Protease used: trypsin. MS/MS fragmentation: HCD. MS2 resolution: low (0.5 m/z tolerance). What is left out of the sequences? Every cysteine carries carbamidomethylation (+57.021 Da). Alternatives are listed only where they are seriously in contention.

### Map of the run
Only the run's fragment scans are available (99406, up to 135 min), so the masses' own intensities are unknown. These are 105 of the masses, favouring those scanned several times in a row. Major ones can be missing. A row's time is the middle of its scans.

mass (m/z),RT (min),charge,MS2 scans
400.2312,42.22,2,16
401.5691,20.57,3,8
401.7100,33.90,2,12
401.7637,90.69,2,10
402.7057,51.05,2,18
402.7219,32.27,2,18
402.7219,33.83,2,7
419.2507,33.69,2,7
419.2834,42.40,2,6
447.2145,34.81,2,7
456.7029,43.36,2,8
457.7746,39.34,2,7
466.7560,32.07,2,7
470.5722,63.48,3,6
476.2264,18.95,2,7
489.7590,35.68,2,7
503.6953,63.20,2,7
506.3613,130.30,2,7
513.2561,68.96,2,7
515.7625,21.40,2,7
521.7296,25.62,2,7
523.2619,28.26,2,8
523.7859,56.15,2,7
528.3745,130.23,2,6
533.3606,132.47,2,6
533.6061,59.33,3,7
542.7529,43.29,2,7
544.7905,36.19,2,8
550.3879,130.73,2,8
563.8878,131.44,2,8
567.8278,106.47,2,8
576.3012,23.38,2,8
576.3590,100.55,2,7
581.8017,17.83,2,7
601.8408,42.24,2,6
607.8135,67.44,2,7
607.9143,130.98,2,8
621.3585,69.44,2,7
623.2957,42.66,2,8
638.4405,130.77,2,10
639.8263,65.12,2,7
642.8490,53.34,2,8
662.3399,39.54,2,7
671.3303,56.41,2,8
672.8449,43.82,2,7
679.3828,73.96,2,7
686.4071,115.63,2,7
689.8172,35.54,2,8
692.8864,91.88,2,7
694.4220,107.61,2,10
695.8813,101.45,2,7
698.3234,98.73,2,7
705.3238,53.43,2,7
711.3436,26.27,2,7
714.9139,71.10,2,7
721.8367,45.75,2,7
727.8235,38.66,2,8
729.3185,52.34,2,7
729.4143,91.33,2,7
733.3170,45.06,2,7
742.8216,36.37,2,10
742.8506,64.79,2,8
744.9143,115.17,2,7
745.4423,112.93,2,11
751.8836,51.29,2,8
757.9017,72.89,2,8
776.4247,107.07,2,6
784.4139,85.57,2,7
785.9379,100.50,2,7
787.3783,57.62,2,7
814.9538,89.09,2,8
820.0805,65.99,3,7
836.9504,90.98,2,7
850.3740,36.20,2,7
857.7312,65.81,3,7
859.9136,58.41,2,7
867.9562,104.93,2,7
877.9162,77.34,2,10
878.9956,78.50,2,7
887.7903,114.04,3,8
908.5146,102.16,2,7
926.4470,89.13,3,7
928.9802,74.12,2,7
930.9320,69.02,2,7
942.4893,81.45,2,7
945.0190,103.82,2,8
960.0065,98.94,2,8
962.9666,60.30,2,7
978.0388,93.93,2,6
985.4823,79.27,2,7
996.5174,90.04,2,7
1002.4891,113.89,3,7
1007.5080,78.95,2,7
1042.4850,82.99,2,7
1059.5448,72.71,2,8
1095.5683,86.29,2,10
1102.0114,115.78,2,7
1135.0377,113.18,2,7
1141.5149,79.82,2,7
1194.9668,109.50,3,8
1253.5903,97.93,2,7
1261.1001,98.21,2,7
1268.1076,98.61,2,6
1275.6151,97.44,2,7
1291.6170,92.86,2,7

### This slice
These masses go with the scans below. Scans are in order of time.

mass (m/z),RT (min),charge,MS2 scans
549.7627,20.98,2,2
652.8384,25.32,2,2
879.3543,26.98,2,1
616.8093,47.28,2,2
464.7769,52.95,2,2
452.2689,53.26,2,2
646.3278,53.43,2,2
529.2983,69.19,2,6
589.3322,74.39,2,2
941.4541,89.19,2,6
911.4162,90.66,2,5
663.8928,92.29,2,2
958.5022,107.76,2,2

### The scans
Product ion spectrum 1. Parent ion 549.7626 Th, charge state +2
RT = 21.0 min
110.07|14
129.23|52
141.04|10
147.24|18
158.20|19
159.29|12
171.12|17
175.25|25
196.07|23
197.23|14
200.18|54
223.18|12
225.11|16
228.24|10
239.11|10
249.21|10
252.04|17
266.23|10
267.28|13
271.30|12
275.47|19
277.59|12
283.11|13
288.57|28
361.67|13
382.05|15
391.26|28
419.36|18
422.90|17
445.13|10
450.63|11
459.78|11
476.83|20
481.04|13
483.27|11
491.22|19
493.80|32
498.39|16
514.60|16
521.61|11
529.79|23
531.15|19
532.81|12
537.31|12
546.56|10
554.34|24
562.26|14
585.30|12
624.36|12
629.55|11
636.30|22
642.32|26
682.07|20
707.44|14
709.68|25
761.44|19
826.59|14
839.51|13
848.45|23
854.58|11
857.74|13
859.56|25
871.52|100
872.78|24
Annotation: H immonium at 110.07, b2 at 129.23, y1-17 at 158.20, y1 at 175.25, a3 at 200.18, b3 at 228.24, y2-17 at 271.30, y4 at 554.34, y7 at 871.52
Sequence: GAVDSDHELR
Certainty: secure, 99%

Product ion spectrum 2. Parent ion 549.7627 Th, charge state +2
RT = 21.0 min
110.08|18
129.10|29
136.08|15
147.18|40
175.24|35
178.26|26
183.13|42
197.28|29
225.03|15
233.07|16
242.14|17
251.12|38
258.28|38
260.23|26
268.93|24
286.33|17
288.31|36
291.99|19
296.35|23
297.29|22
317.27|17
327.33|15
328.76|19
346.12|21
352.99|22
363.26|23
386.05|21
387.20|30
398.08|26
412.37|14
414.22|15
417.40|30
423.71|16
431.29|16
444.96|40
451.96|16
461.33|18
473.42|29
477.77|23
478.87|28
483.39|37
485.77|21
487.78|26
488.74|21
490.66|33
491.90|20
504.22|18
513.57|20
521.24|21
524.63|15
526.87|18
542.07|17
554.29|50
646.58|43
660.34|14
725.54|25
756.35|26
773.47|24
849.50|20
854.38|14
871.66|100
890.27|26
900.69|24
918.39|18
The same precursor as scan 1 and at about the same time. Recurring here: scan 1's b2, y1, y4 and y7.
Annotation: H immonium at 110.08, b2 at 129.10, y1 at 175.24, y2 at 288.31, b5-18 at 412.37, y3 at 417.40, y4 at 554.29, y6 at 756.35, y7 at 871.66
Sequence: GAVDSDHELR
Certainty: secure, 99%

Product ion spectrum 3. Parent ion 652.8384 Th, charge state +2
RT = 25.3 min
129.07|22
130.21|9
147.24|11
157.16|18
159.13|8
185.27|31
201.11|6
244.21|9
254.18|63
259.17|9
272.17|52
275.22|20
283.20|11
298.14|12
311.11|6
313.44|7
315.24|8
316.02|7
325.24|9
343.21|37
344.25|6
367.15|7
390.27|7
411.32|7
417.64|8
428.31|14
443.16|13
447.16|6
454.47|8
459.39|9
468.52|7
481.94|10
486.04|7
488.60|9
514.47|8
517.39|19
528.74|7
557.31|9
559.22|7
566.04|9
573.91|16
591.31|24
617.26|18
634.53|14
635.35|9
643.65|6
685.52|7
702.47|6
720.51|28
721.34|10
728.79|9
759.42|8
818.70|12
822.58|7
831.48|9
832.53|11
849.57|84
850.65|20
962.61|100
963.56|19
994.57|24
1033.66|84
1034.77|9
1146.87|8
Annotation: y1 at 147.24, b2 at 159.13, a3 at 244.21, b3-18 at 254.18, b3 at 272.17, y2 at 275.22, a4 at 315.24, b4-18 at 325.24, b4 at 343.21, y3 at 390.27, a5 at 428.31, y8^2+ at 481.94, y9^2+ at 517.39, y10^2+ at 573.91, y5 at 591.31, y6-18 at 702.47, y6 at 720.51, y6 iso1 at 721.34, y7-18 at 831.48, y7-17 at 832.53, y7 at 849.57, y7 iso1 at 850.65, y8 at 962.61, y8 iso1 at 963.56, y9 at 1033.66, y9 iso1 at 1034.77, y10 at 1146.87
Sequence: ASLALEESNDKK
Certainty: secure, 99%

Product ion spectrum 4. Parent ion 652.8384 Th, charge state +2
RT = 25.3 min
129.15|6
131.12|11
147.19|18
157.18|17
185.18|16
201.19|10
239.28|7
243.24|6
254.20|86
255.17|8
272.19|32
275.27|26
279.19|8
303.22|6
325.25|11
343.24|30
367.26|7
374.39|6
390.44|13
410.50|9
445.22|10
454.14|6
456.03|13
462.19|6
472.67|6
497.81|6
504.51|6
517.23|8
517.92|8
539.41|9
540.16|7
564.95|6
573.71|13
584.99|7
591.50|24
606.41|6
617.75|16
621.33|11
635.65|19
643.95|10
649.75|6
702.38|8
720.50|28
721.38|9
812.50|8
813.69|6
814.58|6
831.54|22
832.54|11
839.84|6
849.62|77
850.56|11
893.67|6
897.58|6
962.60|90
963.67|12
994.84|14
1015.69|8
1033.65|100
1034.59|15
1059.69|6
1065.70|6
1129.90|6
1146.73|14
Same precursor as scan 3 and at about the same time. Recurring here: scan 3's y2, y3, y5, y6, y7, y8, y9 and y10.
Annotation: y1-18 at 129.15, a2 at 131.12, y1 at 147.19, b3-18 at 254.20, b3 at 272.19, y2 at 275.27, b4-18 at 325.25, b4 at 343.24, y3 at 390.44, y4 at 504.51, y5 at 591.50, y11^2+ at 617.75, p-18^2+ at 643.95, y6-18 at 702.38, y6 at 720.50, y6 iso1 at 721.38, y7-18 at 831.54, y7-18 iso1 at 832.54, y7 at 849.62, y7 iso1 at 850.56, b9-18 at 897.58, y8 at 962.60, y8 iso1 at 963.67, y9-18 at 1015.69, y9 at 1033.65, y9 iso1 at 1034.59, y10 at 1146.73
Sequence: ASLALEESNDKK
Certainty: secure, 99%

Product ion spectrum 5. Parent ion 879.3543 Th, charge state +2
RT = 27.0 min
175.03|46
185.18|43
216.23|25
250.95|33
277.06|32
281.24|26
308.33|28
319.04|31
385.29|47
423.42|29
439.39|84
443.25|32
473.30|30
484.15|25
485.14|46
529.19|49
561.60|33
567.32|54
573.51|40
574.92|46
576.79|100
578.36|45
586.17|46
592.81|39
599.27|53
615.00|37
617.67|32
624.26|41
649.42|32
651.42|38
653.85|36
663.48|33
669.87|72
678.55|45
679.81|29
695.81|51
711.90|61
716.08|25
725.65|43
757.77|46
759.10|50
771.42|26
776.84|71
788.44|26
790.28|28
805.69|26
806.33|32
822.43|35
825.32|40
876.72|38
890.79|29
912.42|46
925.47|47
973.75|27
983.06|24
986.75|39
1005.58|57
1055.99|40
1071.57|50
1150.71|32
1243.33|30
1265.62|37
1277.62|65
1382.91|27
Annotation: no ion series assigned
Sequence: unidentified

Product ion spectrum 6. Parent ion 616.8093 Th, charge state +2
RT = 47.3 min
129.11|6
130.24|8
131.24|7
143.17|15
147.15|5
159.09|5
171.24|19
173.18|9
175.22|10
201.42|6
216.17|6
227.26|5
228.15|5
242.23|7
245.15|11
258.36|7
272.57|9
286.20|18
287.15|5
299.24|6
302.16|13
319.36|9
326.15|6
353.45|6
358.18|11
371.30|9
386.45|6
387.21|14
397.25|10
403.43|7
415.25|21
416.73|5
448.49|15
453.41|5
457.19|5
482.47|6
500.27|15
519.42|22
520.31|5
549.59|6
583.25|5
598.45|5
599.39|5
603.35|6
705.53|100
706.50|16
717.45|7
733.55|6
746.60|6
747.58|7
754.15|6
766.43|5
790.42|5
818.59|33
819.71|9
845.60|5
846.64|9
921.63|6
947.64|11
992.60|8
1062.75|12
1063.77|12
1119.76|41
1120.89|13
Annotation: a2 at 143.17, b2 at 171.24, y1 at 175.22, a3 at 258.36, b3 at 286.20, y3 at 319.36, y7^2+ at 353.45, b4-18 at 397.25, b4 at 415.25, y4 at 448.49, y5 at 519.42, y5 iso1 at 520.31, b6-17 at 598.45, y7 at 705.53, y7 iso1 at 706.50, y8 at 818.59, y8 iso1 at 819.71, y9 at 947.64, y10 at 1062.75, y11 at 1119.76, y11 iso1 at 1120.89
Sequence: IGDEISVAEGSR
Certainty: secure, 99%

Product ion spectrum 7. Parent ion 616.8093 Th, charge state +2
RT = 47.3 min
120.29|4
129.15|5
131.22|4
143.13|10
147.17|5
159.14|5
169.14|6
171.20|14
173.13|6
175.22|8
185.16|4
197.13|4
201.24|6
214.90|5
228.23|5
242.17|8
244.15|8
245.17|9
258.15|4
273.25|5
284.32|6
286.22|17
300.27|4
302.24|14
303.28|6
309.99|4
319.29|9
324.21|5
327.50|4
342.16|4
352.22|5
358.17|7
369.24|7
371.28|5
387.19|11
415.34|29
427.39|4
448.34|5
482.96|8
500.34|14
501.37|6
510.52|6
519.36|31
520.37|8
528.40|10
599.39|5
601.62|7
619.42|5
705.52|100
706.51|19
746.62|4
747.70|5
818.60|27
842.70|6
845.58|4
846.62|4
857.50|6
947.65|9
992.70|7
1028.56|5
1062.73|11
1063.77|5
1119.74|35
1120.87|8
Same precursor as scan 6 and at about the same time. Shared peaks include that scan's y3, y4, y5, y7, y8, y9, y10 and y11.
Annotation: a2 at 143.13, b2 at 171.20, y1 at 175.22, y2-17 at 245.17, b3 at 286.22, y3-17 at 302.24, y6^2+ at 309.99, y3 at 319.29, a4 at 387.19, b4 at 415.34, y4 at 448.34, a5 at 500.34, b5-18 at 510.52, y5 at 519.36, y5 iso1 at 520.37, b5 at 528.40, y7 at 705.52, y7 iso1 at 706.51, y8 at 818.60, y9 at 947.65, y10 at 1062.73, y10 iso1 at 1063.77, y11 at 1119.74, y11 iso1 at 1120.87
Sequence: IGDEISVAEGSR
Certainty: secure, 99%

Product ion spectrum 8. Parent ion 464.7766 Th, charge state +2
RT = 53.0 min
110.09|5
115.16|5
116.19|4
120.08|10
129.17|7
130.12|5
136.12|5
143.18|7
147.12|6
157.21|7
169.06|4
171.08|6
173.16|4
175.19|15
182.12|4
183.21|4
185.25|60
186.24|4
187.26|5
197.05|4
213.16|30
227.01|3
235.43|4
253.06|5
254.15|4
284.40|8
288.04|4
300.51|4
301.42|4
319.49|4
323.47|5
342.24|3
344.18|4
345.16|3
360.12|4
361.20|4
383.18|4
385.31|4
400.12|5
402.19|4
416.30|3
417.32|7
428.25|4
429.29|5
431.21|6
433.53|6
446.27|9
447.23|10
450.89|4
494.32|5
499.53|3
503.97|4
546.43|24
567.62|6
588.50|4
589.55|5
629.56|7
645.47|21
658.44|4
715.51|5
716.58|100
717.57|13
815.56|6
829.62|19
Annotation: y1-18 at 157.21, y1 at 175.19, a2 at 185.25, b2 at 213.16, b3 at 284.40, y3 at 417.32, b5-18 at 494.32, y4 at 546.43, y5 at 645.47, y6 at 716.58, y6 iso1 at 717.57, y7 at 829.62
Sequence: VLAVELER
Certainty: secure, 99%

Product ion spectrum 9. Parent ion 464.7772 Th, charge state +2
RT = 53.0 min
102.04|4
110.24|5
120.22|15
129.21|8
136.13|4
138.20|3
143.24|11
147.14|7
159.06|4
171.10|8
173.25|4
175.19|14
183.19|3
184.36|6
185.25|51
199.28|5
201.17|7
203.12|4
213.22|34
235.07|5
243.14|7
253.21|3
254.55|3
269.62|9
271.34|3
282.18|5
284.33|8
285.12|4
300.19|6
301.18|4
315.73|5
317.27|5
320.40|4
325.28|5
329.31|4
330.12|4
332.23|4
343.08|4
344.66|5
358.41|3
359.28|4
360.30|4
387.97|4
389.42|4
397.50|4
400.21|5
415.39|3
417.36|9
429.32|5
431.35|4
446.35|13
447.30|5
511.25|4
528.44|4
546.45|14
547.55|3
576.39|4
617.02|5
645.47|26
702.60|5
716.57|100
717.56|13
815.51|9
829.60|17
Same precursor as scan 8 and at about the same time. Recurring here: scan 8's b2, b3, y1, y3, y4, y5, y6 and y7.
Annotation: y1 at 175.19, a2 at 185.25, b2 at 213.22, b3 at 284.33, y3 at 417.36, y4-18 at 528.44, y4 at 546.45, y4 iso1 at 547.55, y5 at 645.47, y6 at 716.57, y6 iso1 at 717.56, y7 at 829.60
Sequence: VLAVELER
Certainty: secure, 99%

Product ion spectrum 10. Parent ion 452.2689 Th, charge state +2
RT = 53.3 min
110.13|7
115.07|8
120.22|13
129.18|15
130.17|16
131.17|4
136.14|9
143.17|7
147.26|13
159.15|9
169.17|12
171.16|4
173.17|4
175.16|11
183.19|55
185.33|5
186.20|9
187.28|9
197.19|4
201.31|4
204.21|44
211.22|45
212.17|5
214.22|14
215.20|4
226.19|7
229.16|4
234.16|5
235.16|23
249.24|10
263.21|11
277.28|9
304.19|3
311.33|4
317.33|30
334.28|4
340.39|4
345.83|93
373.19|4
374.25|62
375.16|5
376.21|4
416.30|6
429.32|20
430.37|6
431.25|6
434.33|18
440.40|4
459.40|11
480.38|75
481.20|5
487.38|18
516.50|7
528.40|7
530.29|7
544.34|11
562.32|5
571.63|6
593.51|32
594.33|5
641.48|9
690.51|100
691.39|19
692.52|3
Annotation: b2 at 115.07, y1-18 at 129.18, y1-17 at 130.17, Y immonium at 136.14, y1 at 147.26, a3 or y2-18 at 186.20, y2-17 at 187.28, y2 at 204.21, b3 at 214.22, b4 at 311.33, y3 at 317.33, y6^2+ at 345.83, y4 at 480.38, y4 iso1 at 481.20, y5 at 593.51, y5 iso1 at 594.33, y6 at 690.51, y6 iso1 at 691.39
Sequence: GGVPIYIGK
Certainty: secure, 99%

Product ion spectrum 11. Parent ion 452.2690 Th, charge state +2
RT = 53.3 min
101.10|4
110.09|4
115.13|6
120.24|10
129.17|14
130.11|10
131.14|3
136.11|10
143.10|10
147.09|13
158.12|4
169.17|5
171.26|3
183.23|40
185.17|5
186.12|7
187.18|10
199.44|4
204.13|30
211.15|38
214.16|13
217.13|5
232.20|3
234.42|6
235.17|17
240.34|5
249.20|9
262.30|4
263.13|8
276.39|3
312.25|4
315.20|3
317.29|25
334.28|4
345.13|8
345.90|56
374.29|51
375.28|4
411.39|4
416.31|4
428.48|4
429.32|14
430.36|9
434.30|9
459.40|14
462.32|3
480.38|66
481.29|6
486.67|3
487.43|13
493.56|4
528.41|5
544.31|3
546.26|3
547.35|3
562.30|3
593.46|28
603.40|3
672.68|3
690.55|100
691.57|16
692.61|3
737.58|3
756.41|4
The same precursor as scan 10 and at about the same time. Shared peaks include that scan's b3, y1, y2, y3, y4, y5, y6 and y6^2+.
Annotation: b2 at 115.13, y1-18 at 129.17, Y immonium at 136.11, y1 at 147.09, y2-17 at 187.18, y2 at 204.13, b3 at 214.16, y3 at 317.29, y6^2+ at 345.90, y4-18 at 462.32, y4 at 480.38, y4 iso1 at 481.29, y5 at 593.46, y6 at 690.55, y6 iso1 at 691.57
Sequence: GGVPIYIGK
Certainty: secure, 99%

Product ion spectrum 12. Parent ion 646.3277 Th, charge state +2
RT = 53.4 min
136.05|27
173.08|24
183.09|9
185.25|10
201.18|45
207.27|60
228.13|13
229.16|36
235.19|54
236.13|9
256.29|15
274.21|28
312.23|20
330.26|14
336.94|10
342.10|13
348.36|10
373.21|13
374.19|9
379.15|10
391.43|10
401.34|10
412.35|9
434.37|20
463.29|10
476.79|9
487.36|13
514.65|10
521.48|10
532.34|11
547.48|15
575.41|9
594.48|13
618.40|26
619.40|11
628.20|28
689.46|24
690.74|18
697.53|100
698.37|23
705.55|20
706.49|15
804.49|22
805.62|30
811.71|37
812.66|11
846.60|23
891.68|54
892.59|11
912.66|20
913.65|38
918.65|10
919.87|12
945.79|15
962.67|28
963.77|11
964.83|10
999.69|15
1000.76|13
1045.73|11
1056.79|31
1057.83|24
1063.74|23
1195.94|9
Annotation: a2 at 201.18, b2 at 229.16, b3-18 at 312.23, b3 at 330.26, a4 at 373.21, b4 at 401.34, y4 at 434.37, y11^2+ at 532.34, y5 at 547.48, a6 at 575.41, y6 at 618.40, y6 iso1 at 619.40, y7 at 689.46, y8 at 804.49, y9 at 891.68, y9 iso1 at 892.59, y10 at 962.67, y10 iso1 at 963.77, y11 at 1063.74
Sequence: DLTASDAALSTAR
Certainty: secure, 99%

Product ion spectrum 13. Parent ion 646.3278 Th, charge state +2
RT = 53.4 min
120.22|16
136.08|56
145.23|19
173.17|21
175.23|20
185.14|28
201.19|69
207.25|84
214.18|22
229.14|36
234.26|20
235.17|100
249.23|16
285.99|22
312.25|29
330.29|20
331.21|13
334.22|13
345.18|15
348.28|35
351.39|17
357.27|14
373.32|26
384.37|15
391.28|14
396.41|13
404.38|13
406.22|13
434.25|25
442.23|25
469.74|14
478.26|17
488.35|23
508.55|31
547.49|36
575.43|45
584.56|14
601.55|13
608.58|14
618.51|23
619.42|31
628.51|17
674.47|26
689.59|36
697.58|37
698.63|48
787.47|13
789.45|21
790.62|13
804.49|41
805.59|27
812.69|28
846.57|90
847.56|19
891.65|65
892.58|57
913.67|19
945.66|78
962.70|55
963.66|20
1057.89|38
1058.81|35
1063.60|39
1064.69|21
Same precursor as scan 12 and at about the same time. The peaks in common include scan 12's y4, y5, y6, y7, y8, y9, y10 and y11.
Annotation: y1 at 175.23, a2 at 201.19, b2 at 229.14, b3-18 at 312.25, b3 at 330.29, a4 at 373.32, y4 at 434.25, b5 at 488.35, y5 at 547.49, y6 at 618.51, b7 at 674.47, y7 at 689.59, y8 at 804.49, y8 iso1 at 805.59, y9 at 891.65, b10 at 945.66, y10 at 962.70, y10 iso1 at 963.66, y11 at 1063.60, y11 iso1 at 1064.69
Sequence: DLTASDAALSTAR
Certainty: secure, 99%

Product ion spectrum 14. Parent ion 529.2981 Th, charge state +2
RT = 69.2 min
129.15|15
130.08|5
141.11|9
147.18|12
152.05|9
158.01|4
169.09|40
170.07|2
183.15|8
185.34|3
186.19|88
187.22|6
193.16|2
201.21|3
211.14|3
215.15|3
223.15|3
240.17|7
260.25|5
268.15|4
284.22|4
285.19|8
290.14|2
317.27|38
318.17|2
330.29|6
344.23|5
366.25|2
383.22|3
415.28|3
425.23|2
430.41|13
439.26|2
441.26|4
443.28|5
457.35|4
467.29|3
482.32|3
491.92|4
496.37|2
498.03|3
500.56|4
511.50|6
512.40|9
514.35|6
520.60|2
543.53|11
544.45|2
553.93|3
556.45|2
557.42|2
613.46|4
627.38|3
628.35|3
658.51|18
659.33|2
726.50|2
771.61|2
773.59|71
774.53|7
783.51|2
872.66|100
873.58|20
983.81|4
Annotation: y1-18 at 129.15, y1 at 147.18, b2-17 at 169.09, b2 at 186.19, y2 at 260.25, b3-17 at 268.15, b3 at 285.19, y3 at 317.27, b4-17 at 383.22, y4 at 430.41, y5 at 543.53, y5 iso1 at 544.45, y6 at 658.51, y6 iso1 at 659.33, y7 at 773.59, y7 iso1 at 774.53, y8 at 872.66, y8 iso1 at 873.58
Sequence: GQVDDLIGLK
Certainty: secure, 99%

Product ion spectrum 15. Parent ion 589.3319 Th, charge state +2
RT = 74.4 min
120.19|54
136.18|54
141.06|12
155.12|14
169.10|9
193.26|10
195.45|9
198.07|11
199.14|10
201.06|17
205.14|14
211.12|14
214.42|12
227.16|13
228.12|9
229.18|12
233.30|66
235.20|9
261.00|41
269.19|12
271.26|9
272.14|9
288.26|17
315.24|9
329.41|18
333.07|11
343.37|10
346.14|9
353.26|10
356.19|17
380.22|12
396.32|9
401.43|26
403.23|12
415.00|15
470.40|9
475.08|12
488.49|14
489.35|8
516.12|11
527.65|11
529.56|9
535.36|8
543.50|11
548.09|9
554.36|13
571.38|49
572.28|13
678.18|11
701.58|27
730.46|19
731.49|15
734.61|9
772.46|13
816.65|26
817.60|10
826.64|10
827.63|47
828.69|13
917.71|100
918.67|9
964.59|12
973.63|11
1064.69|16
Annotation: F immonium at 120.19, a2 at 233.30, b2 at 261.00, y2-17 at 271.26, y2 at 288.26, y3 at 401.43, y5 at 543.50, y7 at 701.58, y8 at 816.65, y8 iso1 at 817.60, y9 at 917.71, y9 iso1 at 918.67, y10 at 1064.69
Sequence: IFTDGTAALLR
Certainty: secure, 99%

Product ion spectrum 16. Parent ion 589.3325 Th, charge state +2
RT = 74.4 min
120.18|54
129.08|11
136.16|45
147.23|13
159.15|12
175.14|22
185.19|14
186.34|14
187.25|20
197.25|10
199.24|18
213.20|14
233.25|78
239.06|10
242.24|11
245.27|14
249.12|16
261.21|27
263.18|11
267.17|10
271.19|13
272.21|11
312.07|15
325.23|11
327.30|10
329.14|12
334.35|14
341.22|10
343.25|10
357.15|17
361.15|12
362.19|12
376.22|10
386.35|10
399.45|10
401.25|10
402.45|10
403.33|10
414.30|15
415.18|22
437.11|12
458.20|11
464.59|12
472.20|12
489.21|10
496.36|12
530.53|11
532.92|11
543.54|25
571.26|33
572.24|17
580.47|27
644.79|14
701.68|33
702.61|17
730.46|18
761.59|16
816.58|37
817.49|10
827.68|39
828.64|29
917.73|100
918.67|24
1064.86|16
The same precursor as scan 15 and at about the same time. Shared peaks include scan 15's b2, y3, y5, y7, y8, y9 and y10.
Annotation: F immonium at 120.18, y1 at 175.14, a2 at 233.25, b2 at 261.21, a3 at 334.35, b3 at 362.19, y3 at 401.25, y10^2+ at 532.92, y5 at 543.54, p-18^2+ at 580.47, y7 at 701.68, y7 iso1 at 702.61, y8 at 816.58, y8 iso1 at 817.49, y9 at 917.73, y9 iso1 at 918.67, y10 at 1064.86
Sequence: IFTDGTAALLR
Certainty: secure, 99%

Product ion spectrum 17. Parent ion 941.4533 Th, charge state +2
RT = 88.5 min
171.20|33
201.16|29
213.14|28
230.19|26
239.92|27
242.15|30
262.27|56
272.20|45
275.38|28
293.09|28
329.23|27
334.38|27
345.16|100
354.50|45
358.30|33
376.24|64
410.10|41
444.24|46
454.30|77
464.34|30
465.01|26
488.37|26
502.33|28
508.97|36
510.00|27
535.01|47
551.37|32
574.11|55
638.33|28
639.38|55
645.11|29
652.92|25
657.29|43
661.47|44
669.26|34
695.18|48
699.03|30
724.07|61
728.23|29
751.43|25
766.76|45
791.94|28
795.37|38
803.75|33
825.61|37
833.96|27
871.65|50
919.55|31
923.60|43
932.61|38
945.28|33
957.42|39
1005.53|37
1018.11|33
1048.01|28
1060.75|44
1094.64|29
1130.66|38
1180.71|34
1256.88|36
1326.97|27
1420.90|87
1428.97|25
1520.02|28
Annotation: b2 at 262.27, y3 at 275.38, y4 at 376.24, b4-18 at 444.24, y10 at 919.55, p-18^2+ at 932.61, y15 at 1420.90, y16 at 1520.02
Sequence: NFTVDGETVGNMVAATAGK
Certainty: probable, 90%

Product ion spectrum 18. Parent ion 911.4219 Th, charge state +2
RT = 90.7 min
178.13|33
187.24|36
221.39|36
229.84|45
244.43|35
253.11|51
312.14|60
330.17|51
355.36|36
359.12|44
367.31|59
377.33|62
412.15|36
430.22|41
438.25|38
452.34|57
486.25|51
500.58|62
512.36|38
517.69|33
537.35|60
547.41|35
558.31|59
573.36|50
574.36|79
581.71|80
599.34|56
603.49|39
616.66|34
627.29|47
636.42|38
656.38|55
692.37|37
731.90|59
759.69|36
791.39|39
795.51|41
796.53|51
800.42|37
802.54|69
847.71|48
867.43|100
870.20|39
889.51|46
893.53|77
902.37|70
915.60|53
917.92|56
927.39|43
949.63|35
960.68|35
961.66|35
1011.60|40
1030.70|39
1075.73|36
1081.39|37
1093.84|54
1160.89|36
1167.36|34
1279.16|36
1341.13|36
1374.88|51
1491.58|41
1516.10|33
Annotation: no ion series assigned
Sequence: not identified

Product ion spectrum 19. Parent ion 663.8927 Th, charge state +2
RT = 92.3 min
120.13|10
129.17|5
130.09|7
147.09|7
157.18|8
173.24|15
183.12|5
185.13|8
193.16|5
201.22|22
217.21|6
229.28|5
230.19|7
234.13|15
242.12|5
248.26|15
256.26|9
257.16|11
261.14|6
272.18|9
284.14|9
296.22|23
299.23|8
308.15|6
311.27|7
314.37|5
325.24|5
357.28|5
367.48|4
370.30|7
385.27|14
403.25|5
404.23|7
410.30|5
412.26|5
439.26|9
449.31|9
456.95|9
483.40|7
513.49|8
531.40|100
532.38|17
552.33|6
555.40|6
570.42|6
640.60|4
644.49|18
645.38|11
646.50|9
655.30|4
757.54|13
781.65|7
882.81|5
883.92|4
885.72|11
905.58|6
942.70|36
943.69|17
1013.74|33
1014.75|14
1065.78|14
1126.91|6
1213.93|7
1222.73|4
Annotation: y1-18 at 129.17, y1-17 at 130.09, y1 at 147.09, a2 at 173.24, b2-18 at 183.12, b2 at 201.22, y2-18 at 230.19, y2 at 248.26, b3-18 at 296.22, b3 at 314.37, a4 at 357.28, b4-18 at 367.48, b4 at 385.27, y4 at 531.40, y4 iso1 at 532.38, b7-18 at 552.33, b7 at 570.42, y5 at 644.49, y6 at 757.54, y8 at 885.72, y9 at 942.70, y9 iso1 at 943.69, y10 at 1013.74, y10 iso1 at 1014.75, y11 at 1126.91, y12 at 1213.93
Sequence: LSIAGGAIIPWTK
Certainty: secure, 99%

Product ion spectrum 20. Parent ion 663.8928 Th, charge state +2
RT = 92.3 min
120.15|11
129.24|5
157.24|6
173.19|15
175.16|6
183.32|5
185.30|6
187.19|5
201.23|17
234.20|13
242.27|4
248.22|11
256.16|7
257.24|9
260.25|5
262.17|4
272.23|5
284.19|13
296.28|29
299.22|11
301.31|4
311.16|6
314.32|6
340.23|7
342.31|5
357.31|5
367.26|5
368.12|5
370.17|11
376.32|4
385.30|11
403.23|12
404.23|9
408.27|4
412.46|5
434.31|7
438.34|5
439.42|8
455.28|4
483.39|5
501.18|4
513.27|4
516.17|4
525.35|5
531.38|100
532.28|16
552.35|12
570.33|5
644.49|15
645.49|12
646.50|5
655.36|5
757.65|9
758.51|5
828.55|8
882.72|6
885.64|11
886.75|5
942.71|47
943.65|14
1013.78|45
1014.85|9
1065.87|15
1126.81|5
Same precursor as scan 19 and at about the same time. Shared peaks include that scan's y2, y4, y5, y6, y8, y9, y10 and y11.
Annotation: y1-18 at 129.24, a2 at 173.19, b2-18 at 183.32, b2 at 201.23, y2 at 248.22, b3-18 at 296.28, b3 at 314.32, a4 at 357.31, b4-18 at 367.26, b4 at 385.30, y3 at 434.31, y4 at 531.38, y4 iso1 at 532.28, b7-18 at 552.35, b7 at 570.33, y5 at 644.49, y6 at 757.65, y6 iso1 at 758.51, y7 at 828.55, y8 at 885.64, y8 iso1 at 886.75, y9 at 942.71, y9 iso1 at 943.65, y10 at 1013.78, y10 iso1 at 1014.85, y11 at 1126.81
Sequence: LSIAGGAIIPWTK
Certainty: secure, 99%

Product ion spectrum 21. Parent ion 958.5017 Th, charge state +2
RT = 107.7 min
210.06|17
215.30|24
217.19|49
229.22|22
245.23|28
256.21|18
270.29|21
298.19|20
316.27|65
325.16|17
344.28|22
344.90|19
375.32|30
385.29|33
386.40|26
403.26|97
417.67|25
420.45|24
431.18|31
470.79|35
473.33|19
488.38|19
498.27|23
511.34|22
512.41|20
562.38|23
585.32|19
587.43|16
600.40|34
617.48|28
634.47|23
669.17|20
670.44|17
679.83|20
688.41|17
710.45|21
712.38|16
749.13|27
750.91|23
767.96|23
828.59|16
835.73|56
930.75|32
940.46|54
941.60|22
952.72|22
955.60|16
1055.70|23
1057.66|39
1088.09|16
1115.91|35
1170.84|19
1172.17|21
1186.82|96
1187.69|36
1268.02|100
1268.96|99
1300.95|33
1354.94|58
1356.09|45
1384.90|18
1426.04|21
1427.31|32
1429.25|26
Annotation: b2 at 215.30, b3-18 at 298.19, b3 at 316.27, y4 at 431.18, b5 at 488.38, b6 at 617.48, y7-18 at 670.44, y7 at 688.41, b7-18 at 712.38, y11 at 1115.91, y12 at 1186.82, y12 iso1 at 1187.69
Sequence: TLTTAEIAADLQDAAGNLK
Certainty: secure, 99%

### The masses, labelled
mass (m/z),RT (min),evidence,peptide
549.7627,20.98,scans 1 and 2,GAVDSDHELR
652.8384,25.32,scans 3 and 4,ASLALEESNDKK
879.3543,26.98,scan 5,unknown
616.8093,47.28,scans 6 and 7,IGDEISVAEGSR
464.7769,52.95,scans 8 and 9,VLAVELER
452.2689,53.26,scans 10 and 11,GGVPIYIGK
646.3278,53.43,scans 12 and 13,DLTASDAALSTAR
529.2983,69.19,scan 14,GQVDDLIGLK
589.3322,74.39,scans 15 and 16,IFTDGTAALLR
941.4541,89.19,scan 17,NFTVDGETVGNMVAATAGK
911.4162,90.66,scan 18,unknown
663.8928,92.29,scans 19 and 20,LSIAGGAIIPWTK
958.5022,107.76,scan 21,TLTTAEIAADLQDAAGNLK